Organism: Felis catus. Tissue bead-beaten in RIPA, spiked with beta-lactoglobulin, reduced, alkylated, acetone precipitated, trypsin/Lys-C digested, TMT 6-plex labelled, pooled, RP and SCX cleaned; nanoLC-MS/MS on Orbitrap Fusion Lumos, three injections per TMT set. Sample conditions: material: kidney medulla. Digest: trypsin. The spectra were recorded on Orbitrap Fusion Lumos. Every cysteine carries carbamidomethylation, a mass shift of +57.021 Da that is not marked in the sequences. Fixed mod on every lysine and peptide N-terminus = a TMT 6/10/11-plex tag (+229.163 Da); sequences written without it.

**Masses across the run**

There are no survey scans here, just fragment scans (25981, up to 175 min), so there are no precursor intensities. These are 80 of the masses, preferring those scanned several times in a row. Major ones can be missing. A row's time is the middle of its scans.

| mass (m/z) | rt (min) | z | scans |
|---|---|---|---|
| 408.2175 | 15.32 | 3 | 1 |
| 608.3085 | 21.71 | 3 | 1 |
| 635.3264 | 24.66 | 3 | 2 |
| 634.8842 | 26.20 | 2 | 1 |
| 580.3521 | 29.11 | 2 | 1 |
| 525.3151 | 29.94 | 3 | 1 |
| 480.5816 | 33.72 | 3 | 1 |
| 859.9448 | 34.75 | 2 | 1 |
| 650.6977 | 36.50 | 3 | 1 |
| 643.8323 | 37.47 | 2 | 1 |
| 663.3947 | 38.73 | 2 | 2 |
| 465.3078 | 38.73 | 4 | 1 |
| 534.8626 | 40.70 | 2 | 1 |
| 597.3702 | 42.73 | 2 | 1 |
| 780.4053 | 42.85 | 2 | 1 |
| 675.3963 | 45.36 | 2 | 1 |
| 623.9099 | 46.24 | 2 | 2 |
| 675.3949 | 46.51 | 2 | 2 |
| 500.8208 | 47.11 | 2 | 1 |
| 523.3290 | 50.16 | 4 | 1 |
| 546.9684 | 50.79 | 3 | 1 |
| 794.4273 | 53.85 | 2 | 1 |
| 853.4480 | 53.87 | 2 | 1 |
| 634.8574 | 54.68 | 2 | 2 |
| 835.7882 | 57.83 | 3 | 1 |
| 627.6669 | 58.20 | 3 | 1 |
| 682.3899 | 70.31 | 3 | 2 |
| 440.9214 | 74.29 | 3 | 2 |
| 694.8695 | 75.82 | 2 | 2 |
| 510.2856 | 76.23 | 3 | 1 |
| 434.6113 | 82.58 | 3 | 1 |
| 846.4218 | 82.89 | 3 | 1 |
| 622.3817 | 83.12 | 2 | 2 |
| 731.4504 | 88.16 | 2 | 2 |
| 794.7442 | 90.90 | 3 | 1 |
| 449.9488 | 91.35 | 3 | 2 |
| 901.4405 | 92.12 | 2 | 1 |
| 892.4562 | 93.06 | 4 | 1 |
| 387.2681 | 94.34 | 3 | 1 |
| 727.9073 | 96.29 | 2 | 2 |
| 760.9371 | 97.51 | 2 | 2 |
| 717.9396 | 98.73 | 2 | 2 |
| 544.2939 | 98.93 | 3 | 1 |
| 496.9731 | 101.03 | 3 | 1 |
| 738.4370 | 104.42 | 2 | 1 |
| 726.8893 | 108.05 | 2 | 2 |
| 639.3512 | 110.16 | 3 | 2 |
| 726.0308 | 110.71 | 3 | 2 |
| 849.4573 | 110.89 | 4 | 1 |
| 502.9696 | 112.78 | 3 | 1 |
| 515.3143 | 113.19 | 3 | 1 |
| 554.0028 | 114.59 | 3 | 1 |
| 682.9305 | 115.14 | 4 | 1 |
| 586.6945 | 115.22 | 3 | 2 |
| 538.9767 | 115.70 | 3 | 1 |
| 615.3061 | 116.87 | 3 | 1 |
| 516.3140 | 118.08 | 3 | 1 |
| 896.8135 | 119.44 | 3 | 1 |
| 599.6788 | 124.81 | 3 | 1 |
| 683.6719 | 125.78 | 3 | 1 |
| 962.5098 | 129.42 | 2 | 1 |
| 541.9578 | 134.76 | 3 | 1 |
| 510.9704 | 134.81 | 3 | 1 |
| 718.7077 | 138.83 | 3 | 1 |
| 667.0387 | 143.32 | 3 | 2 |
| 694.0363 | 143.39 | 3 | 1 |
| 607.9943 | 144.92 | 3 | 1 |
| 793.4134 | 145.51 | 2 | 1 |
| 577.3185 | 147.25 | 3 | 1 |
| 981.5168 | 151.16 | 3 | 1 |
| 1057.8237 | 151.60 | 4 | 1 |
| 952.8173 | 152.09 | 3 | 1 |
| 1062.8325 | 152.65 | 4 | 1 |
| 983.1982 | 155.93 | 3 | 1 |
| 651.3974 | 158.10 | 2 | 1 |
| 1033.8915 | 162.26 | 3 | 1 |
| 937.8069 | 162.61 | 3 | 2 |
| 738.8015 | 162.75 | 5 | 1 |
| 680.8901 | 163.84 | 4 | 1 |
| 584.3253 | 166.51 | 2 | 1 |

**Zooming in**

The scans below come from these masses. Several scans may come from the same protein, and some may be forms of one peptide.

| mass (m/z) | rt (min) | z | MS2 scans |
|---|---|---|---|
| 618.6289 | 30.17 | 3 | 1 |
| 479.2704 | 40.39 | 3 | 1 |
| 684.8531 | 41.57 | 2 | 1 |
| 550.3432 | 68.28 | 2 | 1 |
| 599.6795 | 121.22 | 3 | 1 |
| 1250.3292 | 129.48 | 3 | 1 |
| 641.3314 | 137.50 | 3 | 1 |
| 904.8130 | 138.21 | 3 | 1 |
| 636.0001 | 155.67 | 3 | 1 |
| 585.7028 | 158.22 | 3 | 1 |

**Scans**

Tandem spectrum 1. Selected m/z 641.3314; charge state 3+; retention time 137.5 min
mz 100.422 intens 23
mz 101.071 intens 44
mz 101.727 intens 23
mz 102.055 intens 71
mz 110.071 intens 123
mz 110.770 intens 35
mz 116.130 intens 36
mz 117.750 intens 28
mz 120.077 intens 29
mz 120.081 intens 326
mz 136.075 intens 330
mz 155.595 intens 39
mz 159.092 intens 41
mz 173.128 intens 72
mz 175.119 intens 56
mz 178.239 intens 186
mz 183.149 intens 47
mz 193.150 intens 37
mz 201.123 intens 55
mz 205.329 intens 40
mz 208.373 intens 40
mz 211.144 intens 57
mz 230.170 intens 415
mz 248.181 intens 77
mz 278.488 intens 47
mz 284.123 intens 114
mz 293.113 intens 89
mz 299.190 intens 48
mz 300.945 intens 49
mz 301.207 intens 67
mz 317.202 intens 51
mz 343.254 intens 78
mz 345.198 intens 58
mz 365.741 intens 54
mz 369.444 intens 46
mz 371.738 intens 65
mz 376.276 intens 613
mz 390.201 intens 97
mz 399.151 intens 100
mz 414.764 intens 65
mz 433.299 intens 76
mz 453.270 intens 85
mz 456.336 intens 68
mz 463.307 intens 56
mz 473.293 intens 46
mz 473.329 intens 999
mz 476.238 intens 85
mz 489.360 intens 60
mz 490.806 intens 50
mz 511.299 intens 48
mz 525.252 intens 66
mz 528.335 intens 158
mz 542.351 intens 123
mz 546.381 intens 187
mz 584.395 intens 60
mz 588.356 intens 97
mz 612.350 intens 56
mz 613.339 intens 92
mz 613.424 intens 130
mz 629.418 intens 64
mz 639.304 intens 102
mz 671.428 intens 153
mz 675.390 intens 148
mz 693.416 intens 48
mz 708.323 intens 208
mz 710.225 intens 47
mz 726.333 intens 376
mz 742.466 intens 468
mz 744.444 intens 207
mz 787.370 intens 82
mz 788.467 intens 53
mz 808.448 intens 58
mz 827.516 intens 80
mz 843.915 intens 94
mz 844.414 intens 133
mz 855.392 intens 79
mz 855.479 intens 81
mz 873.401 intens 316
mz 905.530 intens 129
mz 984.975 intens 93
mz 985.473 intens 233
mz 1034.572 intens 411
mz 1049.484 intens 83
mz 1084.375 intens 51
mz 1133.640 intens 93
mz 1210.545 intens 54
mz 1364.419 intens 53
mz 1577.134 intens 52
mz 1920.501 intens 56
Plausible peptides:
1. DMYSFLQDM[Oxidation]GLK (0.99)
From: Alpha-2-macroglobulin (A2M, A0ABI7YCN6)
Peak labels: {"376.28": "y1", "230.17": "tag ion", "726.33": "b4", "136.08": "Imm-Y", "120.08": "Imm-F", "873.40": "b5", "708.32": "b4-H2O", "744.44": "y5-CH4SO", "546.38": "y3", "639.30": "b3", "476.24": "b2", "855.39": "b5-H2O", "629.42": "y4-CH4SO", "489.36": "y2", "345.20": "b1", "808.45": "y5", "317.20": "a1", "693.42": "y4", "101.07": "Imm-Q"}
Likely co-fragmented peptide: LISQAYEVLSDPK, 3+, precursor 641.04. Ions: b2 456.34, y2 473.33, y3 588.36, b4 671.43, y4 675.39, b5 742.47, y5 788.47, b6 905.53, b7 1034.57, b8 1133.64

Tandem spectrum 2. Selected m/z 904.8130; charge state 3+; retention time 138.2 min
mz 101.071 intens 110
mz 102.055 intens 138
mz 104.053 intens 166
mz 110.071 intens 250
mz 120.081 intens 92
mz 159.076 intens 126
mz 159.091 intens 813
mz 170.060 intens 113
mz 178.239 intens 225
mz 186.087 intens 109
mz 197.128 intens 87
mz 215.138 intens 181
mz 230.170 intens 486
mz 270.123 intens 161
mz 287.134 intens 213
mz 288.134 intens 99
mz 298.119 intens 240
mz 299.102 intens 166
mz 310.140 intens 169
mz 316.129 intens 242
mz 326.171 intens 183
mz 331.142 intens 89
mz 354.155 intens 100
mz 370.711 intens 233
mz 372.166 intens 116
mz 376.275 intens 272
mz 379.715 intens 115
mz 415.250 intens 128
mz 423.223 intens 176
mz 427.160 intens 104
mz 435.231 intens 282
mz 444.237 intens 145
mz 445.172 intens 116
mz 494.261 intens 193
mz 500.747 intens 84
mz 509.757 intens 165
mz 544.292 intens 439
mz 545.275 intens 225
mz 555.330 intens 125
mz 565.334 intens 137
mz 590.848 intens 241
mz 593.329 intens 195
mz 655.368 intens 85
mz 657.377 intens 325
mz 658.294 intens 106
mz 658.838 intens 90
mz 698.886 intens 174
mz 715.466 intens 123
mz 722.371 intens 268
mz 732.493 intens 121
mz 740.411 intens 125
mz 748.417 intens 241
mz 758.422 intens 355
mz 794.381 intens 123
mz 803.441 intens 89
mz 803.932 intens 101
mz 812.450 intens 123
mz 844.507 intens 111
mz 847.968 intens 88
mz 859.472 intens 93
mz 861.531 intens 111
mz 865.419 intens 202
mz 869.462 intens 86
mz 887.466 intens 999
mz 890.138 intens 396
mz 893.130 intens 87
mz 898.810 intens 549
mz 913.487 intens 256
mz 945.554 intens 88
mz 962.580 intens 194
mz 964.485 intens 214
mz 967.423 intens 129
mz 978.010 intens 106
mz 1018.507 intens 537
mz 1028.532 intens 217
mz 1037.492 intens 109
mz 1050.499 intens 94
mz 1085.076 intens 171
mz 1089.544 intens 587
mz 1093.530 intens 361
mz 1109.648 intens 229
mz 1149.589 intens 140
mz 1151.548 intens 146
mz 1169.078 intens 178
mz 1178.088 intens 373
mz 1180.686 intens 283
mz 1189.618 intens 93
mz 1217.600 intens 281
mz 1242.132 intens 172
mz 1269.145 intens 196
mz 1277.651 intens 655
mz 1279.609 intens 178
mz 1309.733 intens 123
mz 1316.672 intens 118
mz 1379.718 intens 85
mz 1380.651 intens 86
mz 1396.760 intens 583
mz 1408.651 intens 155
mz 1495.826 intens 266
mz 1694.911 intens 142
Plausible peptides:
1. GQELTEMAQVSEAFTETVRK (0.99)
From: Alpha-2-macroglobulin (A2M, A0ABI7YCN6)
Peak labels: {"887.47": "b6", "1089.54": "b8", "1396.76": "y10", "898.81": "p-H2O³⁺", "1018.51": "b7", "230.17": "tag ion", "544.29": "b3", "758.42": "b5", "657.38": "b4", "1180.69": "y8", "1217.60": "b9", "376.28": "y1", "1495.83": "y11", "913.49": "y14²⁺", "590.85": "y8²⁺", "748.42": "y11²⁺", "1109.65": "y7", "1028.53": "y16²⁺", "962.58": "y6", "215.14": "internal LT", "1169.08": "b19²⁺", "698.89": "y10²⁺", "1085.08": "y17²⁺", "104.05": "Imm-M", "1694.91": "y13", "1149.59": "y18²⁺", "102.06": "Imm-E", "415.25": "b2", "740.41": "b5-H2O", "555.33": "y7²⁺", "715.47": "y4-NH3", "812.45": "y12²⁺", "1309.73": "y9", "732.49": "y4", "1316.67": "b10", "861.53": "y5", "844.51": "y5-NH3", "101.07": "Imm-Q", "978.01": "y15²⁺", "803.93": "y12-NH3²⁺", "859.47": "a6", "120.08": "Imm-F", "331.14": "internal MAQ", "803.44": "y12-H2O²⁺", "945.55": "y6-NH3", "847.97": "y13²⁺", "197.13": "internal LT-H2O", "869.46": "b6-H2O", "655.37": "y9²⁺"}

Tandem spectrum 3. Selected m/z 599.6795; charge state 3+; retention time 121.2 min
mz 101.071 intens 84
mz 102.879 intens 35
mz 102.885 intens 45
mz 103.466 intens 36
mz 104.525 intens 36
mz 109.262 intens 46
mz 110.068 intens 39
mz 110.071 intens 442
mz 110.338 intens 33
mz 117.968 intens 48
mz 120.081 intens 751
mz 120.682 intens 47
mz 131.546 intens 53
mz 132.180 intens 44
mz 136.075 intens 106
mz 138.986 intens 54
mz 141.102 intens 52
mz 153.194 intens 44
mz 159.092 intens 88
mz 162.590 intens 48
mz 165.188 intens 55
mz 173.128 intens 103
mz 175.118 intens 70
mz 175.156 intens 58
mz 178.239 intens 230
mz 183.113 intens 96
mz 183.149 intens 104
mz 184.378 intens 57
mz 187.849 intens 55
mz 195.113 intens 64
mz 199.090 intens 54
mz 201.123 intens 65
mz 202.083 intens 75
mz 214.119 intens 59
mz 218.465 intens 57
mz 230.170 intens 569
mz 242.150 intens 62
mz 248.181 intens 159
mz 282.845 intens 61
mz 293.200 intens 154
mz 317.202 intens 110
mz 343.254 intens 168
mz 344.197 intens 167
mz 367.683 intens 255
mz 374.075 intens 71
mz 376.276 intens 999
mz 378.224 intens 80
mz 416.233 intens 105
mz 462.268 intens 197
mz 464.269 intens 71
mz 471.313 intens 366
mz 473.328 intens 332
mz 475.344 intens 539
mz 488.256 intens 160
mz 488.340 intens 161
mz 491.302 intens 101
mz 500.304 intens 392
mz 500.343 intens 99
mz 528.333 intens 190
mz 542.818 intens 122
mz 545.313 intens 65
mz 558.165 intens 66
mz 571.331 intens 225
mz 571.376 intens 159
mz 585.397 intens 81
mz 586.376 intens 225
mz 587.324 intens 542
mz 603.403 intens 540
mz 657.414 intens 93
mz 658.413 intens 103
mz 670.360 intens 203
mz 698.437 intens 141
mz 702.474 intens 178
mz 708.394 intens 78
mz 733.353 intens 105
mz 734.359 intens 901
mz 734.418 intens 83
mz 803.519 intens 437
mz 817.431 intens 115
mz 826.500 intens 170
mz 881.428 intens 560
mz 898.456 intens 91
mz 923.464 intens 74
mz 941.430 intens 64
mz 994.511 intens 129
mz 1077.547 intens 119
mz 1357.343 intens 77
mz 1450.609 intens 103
Plausible peptides:
1. EEVM[Oxidation]FLTVQVK (0.99)
From: Alpha-2-macroglobulin (A2M, A0ABI7YCN6)
Peak labels: {"376.28": "y1", "734.36": "b4", "120.08": "Imm-F", "230.17": "tag ion", "881.43": "b5", "587.32": "b3", "603.40": "y3", "475.34": "y2", "803.52": "y5", "586.38": "y3-NH3", "670.36": "b4-CH4SO", "702.47": "y4", "488.26": "b2", "994.51": "b6", "1077.55": "b7-H2O", "817.43": "b5-CH4SO", "173.13": "internal TV-CO", "183.11": "internal TV-H2O", "101.07": "Imm-Q", "201.12": "internal TV"}

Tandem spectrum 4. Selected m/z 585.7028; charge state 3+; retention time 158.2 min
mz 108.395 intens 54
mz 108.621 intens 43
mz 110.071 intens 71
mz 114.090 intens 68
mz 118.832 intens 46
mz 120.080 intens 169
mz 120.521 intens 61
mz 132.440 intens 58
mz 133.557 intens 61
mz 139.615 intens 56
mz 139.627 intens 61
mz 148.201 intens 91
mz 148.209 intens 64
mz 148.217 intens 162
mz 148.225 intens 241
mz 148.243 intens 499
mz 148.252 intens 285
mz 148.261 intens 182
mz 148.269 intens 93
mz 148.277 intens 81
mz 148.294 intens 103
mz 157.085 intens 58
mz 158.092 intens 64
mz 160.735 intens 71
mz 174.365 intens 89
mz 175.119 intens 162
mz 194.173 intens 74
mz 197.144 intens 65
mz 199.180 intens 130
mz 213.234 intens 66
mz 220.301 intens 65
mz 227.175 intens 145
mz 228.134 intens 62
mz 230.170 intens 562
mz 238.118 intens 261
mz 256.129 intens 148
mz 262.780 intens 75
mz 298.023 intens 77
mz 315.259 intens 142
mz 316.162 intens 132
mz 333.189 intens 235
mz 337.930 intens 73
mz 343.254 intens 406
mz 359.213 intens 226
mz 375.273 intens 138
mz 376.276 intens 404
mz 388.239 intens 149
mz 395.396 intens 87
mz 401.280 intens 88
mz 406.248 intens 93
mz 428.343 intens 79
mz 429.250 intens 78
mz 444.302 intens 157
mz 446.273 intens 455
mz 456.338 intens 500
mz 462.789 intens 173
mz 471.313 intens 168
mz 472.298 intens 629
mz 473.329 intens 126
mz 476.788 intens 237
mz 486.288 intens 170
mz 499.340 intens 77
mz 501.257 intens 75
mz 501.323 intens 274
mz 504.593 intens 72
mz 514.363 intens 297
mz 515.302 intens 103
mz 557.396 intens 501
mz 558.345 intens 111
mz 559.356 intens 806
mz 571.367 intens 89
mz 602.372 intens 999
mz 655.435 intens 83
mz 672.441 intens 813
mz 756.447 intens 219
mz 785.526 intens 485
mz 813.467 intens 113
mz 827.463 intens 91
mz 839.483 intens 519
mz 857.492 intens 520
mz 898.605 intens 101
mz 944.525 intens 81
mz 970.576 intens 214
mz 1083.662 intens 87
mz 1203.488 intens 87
Plausible peptides:
1. ASITPGTILIILTGR (0.99)
From: 60S ribosomal protein L6 (A0ABI7Y2M1)
Peak labels: {"602.37": "b4", "672.44": "y6", "559.36": "y5", "230.17": "tag ion", "857.49": "b7", "839.48": "b7-H2O", "785.53": "y7", "446.27": "y4", "501.32": "b3", "238.12": "internal TPG-H2O", "333.19": "y3", "756.45": "b6", "970.58": "b8", "175.12": "y1", "388.24": "b2", "256.13": "internal TPG", "316.16": "y3-NH3", "473.33": "a3", "898.61": "y8", "1083.66": "b9", "429.25": "y4-NH3", "158.09": "y1-NH3"}

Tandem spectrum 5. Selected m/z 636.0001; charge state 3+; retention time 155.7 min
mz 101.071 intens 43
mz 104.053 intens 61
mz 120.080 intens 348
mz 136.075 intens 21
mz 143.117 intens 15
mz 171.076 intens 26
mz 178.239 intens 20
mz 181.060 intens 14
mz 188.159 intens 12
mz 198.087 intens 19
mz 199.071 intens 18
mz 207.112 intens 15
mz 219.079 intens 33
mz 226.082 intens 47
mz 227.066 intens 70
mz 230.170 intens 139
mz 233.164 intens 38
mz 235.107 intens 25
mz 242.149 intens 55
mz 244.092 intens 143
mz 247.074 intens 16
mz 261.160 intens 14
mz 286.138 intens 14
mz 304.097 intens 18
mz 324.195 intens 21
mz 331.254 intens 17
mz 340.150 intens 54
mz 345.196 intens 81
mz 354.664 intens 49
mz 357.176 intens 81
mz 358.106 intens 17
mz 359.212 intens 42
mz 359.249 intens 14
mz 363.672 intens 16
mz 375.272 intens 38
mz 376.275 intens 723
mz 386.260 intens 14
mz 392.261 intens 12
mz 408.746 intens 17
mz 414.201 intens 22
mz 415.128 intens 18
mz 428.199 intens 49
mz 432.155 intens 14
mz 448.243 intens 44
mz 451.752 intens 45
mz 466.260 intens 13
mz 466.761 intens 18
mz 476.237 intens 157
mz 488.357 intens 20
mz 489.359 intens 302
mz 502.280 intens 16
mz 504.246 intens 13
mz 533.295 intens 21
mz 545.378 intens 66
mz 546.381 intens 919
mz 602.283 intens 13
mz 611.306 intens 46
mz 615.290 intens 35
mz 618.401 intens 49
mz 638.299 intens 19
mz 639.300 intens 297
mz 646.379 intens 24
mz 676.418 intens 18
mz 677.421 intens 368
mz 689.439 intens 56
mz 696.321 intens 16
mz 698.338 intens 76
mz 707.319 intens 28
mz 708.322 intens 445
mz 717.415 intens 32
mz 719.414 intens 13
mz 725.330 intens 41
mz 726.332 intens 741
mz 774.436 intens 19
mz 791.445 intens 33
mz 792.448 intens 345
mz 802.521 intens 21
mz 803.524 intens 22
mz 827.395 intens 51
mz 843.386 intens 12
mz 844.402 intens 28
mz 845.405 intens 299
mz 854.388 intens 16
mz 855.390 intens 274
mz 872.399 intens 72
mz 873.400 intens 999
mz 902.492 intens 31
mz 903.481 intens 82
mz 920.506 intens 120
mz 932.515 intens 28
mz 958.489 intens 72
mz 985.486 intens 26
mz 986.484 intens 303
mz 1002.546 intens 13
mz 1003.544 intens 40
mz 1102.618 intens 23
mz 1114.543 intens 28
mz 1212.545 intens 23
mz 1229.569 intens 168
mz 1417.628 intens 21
Against scan 1, the neutral mass is about 15.99 Da lighter. Shared peaks include scan 1's b1, b2, b3, b4, b5, y1, y2 and y3. Moved by the same mass: scan 1's y4 to 677.42, y5 to 792.45.
Plausible peptides:
1. DMYSFLQDMGLK (0.99)
From: Alpha-2-macroglobulin (A2M, A0ABI7YCN6)
Peak labels: {"873.40": "b5", "546.38": "y3", "726.33": "b4", "376.28": "y1", "708.32": "b4-H2O", "677.42": "y4", "120.08": "Imm-F", "792.45": "y5", "986.48": "b6", "489.36": "y2", "845.41": "a5", "639.30": "b3", "855.39": "b5-H2O", "1229.57": "b8", "476.24": "b2", "244.09": "internal QD", "230.17": "tag ion", "920.51": "y6", "903.48": "y6-NH3", "345.20": "b1", "357.18": "internal LQD", "698.34": "a4", "958.49": "a6", "104.05": "Imm-M", "242.15": "internal LQ", "611.31": "a3", "451.75": "y6-H2O²⁺", "448.24": "a2", "101.07": "Imm-Q", "233.16": "internal FL-CO", "219.08": "internal DM-CO", "902.49": "y6-H2O", "1114.54": "b7", "235.11": "internal SF", "1212.55": "b8-NH3", "136.08": "Imm-Y", "1417.63": "b10", "774.44": "y5-H2O", "304.10": "internal DMG", "247.07": "internal DM", "207.11": "internal SF-CO", "432.16": "internal QDMG", "359.25": "y1-NH3", "261.16": "internal FL", "504.25": "internal FLQD"}

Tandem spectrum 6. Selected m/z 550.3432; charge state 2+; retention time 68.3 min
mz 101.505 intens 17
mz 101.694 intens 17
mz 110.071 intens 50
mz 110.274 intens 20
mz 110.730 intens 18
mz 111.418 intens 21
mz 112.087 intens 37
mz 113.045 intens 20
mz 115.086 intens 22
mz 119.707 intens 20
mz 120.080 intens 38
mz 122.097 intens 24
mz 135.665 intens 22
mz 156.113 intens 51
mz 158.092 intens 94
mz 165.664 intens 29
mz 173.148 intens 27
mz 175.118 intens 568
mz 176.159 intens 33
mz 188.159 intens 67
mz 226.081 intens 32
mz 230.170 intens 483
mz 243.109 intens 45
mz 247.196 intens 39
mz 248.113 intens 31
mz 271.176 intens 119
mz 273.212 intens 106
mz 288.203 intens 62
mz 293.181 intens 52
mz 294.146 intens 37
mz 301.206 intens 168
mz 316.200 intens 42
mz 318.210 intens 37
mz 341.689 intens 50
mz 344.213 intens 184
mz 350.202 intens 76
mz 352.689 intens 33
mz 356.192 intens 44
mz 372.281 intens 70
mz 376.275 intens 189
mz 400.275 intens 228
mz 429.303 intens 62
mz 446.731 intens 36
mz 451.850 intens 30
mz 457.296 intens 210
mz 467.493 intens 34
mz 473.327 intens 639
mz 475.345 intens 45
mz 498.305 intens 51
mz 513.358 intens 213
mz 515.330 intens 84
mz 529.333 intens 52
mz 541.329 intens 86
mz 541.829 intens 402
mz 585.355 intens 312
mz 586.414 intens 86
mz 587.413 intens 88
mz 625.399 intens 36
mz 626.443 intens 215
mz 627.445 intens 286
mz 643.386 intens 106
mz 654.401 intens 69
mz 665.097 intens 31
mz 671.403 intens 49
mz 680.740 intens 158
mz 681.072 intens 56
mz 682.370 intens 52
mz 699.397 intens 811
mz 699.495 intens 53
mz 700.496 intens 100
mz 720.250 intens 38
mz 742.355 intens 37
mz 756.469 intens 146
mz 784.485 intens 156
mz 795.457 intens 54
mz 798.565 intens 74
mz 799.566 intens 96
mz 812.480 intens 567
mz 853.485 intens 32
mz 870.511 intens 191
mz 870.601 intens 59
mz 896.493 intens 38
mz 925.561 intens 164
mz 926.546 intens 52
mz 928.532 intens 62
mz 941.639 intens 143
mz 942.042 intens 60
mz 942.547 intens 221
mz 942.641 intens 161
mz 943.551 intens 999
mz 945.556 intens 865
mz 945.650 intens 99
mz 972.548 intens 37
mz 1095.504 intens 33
Plausible peptides:
1. NLQNLLR (0.50)
2. NIQNLLR (0.50)
Mass alone cannot separate the I and L versions.
From: Alpha-2-macroglobulin (A2M, A0ABI7YCN6)
Peak labels (top candidate): {"699.40": "b4", "175.12": "y1", "812.48": "b5", "230.17": "tag ion", "541.83": "p-NH3²⁺", "585.36": "b3", "457.30": "b2", "344.21": "b1", "925.56": "b6", "784.49": "a5", "756.47": "y6", "271.18": "y2-NH3", "643.39": "y5", "158.09": "y1-NH3", "515.33": "y4", "429.30": "a2", "288.20": "y2", "795.46": "b5-NH3", "682.37": "b4-NH3", "498.31": "y4-NH3", "671.40": "a4", "356.19": "internal LQN", "112.09": "Imm-R-NH3"}

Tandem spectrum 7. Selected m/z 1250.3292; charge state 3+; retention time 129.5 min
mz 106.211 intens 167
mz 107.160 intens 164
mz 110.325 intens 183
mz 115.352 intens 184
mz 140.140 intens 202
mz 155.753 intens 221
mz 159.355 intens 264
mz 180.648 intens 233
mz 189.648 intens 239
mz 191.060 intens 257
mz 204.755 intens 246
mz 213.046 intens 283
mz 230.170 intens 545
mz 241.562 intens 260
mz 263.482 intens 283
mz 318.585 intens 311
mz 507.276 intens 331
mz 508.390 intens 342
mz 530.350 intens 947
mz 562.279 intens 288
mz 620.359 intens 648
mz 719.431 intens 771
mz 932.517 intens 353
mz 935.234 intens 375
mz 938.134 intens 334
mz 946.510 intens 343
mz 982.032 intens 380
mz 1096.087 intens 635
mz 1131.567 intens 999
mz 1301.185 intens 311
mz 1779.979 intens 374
Plausible peptides:
1. YNIVPEKEESPFALDVQTVPQTCDGPK (0.90)
From: Alpha-2-macroglobulin (A2M, A0ABI7YCN6)
Peak labels: {"1131.57": "y8", "530.35": "y3", "719.43": "b4", "620.36": "b3", "1096.09": "b15²⁺", "230.17": "tag ion", "982.03": "b13²⁺", "946.51": "b12²⁺", "507.28": "b2", "1301.19": "b19-NH3²⁺"}

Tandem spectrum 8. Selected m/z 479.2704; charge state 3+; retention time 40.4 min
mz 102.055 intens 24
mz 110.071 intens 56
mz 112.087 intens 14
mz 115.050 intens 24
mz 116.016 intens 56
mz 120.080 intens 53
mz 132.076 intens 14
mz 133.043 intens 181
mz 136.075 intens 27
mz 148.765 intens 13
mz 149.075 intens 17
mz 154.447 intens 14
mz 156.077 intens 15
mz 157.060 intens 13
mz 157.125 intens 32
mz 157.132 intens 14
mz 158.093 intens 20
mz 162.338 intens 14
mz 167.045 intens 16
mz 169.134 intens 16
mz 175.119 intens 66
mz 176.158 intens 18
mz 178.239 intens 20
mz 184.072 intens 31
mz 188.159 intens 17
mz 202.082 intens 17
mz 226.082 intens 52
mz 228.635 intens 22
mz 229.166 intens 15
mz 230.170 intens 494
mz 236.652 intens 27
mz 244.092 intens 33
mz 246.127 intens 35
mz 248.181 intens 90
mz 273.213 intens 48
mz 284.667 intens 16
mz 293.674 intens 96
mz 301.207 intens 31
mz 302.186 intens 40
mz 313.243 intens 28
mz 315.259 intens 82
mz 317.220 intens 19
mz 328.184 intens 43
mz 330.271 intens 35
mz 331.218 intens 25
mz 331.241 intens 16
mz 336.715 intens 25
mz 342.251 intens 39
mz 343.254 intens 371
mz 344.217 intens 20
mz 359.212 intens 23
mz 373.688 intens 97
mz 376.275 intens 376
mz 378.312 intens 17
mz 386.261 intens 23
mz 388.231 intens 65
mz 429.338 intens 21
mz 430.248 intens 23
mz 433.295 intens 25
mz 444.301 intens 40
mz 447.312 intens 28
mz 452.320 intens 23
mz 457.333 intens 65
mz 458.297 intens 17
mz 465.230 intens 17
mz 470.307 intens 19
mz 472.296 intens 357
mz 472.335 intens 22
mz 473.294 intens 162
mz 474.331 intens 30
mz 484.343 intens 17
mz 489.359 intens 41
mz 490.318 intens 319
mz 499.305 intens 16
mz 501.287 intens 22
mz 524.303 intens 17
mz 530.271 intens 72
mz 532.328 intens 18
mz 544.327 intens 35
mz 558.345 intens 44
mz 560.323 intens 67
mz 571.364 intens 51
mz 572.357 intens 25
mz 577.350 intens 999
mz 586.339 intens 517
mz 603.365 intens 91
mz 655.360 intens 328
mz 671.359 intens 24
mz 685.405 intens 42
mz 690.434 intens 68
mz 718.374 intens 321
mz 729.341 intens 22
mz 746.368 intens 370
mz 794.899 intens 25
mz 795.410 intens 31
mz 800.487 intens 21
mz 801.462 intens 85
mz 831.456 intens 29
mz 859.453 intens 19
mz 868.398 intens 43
Plausible peptides:
1. IENCLSNK (0.99)
From: Alpha-2-macroglobulin (A2M, A0ABI7YCN6)
Peak labels: {"577.35": "y3", "586.34": "b3", "230.17": "tag ion", "376.28": "y1", "343.25": "b1", "746.37": "b4", "472.30": "b2", "718.37": "a4", "490.32": "y2", "133.04": "Imm-C(cam)", "473.29": "y2-NH3", "315.26": "a1", "690.43": "y4", "560.32": "y3-NH3", "226.08": "internal EN-H2O", "558.35": "a3", "444.30": "a2", "244.09": "internal EN", "184.07": "internal SN-H2O", "831.46": "a5", "336.72": "y4-H2O²⁺", "102.06": "Imm-E", "729.34": "b4-NH3", "859.45": "b5", "202.08": "internal SN"}

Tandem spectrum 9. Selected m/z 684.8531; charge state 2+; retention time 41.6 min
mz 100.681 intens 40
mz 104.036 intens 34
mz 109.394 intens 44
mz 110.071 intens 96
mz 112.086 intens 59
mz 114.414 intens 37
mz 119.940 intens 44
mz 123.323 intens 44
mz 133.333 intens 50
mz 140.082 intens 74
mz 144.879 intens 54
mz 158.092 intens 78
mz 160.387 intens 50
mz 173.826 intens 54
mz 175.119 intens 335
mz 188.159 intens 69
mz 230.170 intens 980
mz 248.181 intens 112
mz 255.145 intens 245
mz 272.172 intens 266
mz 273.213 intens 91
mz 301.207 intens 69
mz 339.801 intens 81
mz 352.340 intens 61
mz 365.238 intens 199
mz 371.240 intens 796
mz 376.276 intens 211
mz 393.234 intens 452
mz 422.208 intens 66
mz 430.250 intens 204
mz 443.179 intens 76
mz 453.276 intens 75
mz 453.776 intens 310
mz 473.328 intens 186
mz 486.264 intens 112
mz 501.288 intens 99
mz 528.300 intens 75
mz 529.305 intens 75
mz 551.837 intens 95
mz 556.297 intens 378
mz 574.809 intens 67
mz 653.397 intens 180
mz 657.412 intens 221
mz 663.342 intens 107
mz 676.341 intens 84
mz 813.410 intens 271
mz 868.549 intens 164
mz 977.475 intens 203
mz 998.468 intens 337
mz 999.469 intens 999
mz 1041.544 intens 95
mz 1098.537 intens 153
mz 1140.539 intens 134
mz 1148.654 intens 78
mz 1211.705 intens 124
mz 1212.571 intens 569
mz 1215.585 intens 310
Plausible peptides:
1. YYPTEDVPR (0.99)
From: 60S ribosomal protein L6 (A0ABI7Y2M1)
Peak labels: {"230.17": "tag ion", "371.24": "y3", "393.23": "b1", "556.30": "b2", "998.47": "b6", "175.12": "y1", "813.41": "y7", "272.17": "y2", "255.15": "y2-NH3", "365.24": "a1", "486.26": "y4", "676.34": "p-NH3²⁺", "158.09": "y1-NH3", "443.18": "internal PTED", "528.30": "a2", "112.09": "Imm-R-NH3"}

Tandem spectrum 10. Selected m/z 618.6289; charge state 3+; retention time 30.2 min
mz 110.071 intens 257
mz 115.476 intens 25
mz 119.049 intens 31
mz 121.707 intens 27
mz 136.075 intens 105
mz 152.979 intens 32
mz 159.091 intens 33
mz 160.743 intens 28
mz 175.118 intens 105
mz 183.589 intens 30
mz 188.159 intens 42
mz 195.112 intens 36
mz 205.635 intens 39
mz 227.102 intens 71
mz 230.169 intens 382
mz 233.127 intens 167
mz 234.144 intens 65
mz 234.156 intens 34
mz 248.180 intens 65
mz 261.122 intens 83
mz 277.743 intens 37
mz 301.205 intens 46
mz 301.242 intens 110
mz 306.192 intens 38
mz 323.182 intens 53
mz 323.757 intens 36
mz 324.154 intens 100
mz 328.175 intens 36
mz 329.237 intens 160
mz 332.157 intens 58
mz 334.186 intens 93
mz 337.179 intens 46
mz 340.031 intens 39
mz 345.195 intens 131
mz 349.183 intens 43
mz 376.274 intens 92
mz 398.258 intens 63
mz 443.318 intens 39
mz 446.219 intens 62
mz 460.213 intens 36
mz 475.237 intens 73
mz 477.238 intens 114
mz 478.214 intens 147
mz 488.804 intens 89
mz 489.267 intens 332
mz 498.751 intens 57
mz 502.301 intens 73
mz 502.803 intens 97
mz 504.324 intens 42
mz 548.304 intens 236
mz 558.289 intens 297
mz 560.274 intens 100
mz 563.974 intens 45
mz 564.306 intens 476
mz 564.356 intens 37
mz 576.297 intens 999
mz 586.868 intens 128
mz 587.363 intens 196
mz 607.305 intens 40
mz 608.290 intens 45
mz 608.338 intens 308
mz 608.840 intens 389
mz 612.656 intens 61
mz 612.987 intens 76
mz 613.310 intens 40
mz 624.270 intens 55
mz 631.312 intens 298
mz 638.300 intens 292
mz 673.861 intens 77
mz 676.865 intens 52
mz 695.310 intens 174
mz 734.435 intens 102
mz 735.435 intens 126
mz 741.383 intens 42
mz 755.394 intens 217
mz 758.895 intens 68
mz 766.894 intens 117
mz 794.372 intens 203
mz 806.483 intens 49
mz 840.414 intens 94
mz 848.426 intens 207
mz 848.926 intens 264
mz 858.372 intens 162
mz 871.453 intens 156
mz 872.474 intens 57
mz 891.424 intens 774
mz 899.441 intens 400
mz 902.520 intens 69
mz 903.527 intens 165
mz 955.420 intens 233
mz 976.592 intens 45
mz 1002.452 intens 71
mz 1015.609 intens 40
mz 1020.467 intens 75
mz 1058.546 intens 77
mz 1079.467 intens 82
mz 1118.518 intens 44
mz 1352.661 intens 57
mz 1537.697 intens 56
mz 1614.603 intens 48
Plausible peptides:
1. VCSPPEPYAM[Oxidation]QSSR (0.99)
From: Alpha-2-macroglobulin (A2M, A0ABI7YCN6)
Peak labels: {"576.30": "b3", "891.42": "y8-CH4SO", "899.44": "b6", "230.17": "tag ion", "489.27": "b2", "631.31": "y6-CH4SO", "558.29": "b3-H2O", "548.30": "a3", "955.42": "y8", "794.37": "y7-CH4SO", "695.31": "y6", "858.37": "y7", "329.24": "b1", "871.45": "a6", "478.21": "y8²⁺", "477.24": "y4", "301.24": "a1", "136.08": "Imm-Y", "175.12": "y1", "324.15": "internal PPE", "560.27": "y5-CH4SO", "1020.47": "y9-CH4SO", "446.22": "y8-CH4SO²⁺", "332.16": "y3-NH3", "624.27": "y5", "349.18": "y3", "460.21": "y4-NH3"}

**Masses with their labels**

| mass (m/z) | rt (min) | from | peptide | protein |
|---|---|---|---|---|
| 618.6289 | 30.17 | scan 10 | VCSPPEPYAM[Oxidation]QSSR | A2M |
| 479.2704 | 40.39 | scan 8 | IENCLSNK | A2M |
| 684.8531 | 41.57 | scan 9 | YYPTEDVPR | 60S ribosomal protein L6 (A0ABI7Y2M1) |
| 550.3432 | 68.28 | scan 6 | NLQNLLR (I or L uncertain) | A2M |
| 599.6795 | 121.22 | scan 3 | EEVM[Oxidation]FLTVQVK | A2M |
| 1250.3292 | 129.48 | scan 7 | YNIVPEKEESPFALDVQTVPQTCDGPK | A2M |
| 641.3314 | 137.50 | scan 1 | DMYSFLQDM[Oxidation]GLK | A2M |
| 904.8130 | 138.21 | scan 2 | GQELTEMAQVSEAFTETVRK | A2M |
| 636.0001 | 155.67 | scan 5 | DMYSFLQDMGLK | A2M |
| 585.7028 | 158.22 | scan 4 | ASITPGTILIILTGR | 60S ribosomal protein L6 (A0ABI7Y2M1) |

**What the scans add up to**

- Scans 1, 2, 3, 5, 6, 7, 8 and 10: 7 peptides of Alpha-2-macroglobulin (A2M, A0ABI7YCN6). These scans cover residues 87-97, 549-556, 656-667, 679-692, 706-725, 951-957 and 1320-1346 of its 1464 residues.
- Scans 4 and 9: 2 peptides of 60S ribosomal protein L6 (A0ABI7Y2M1). These scans cover residues 140-148 and 167-181 of its 313 residues.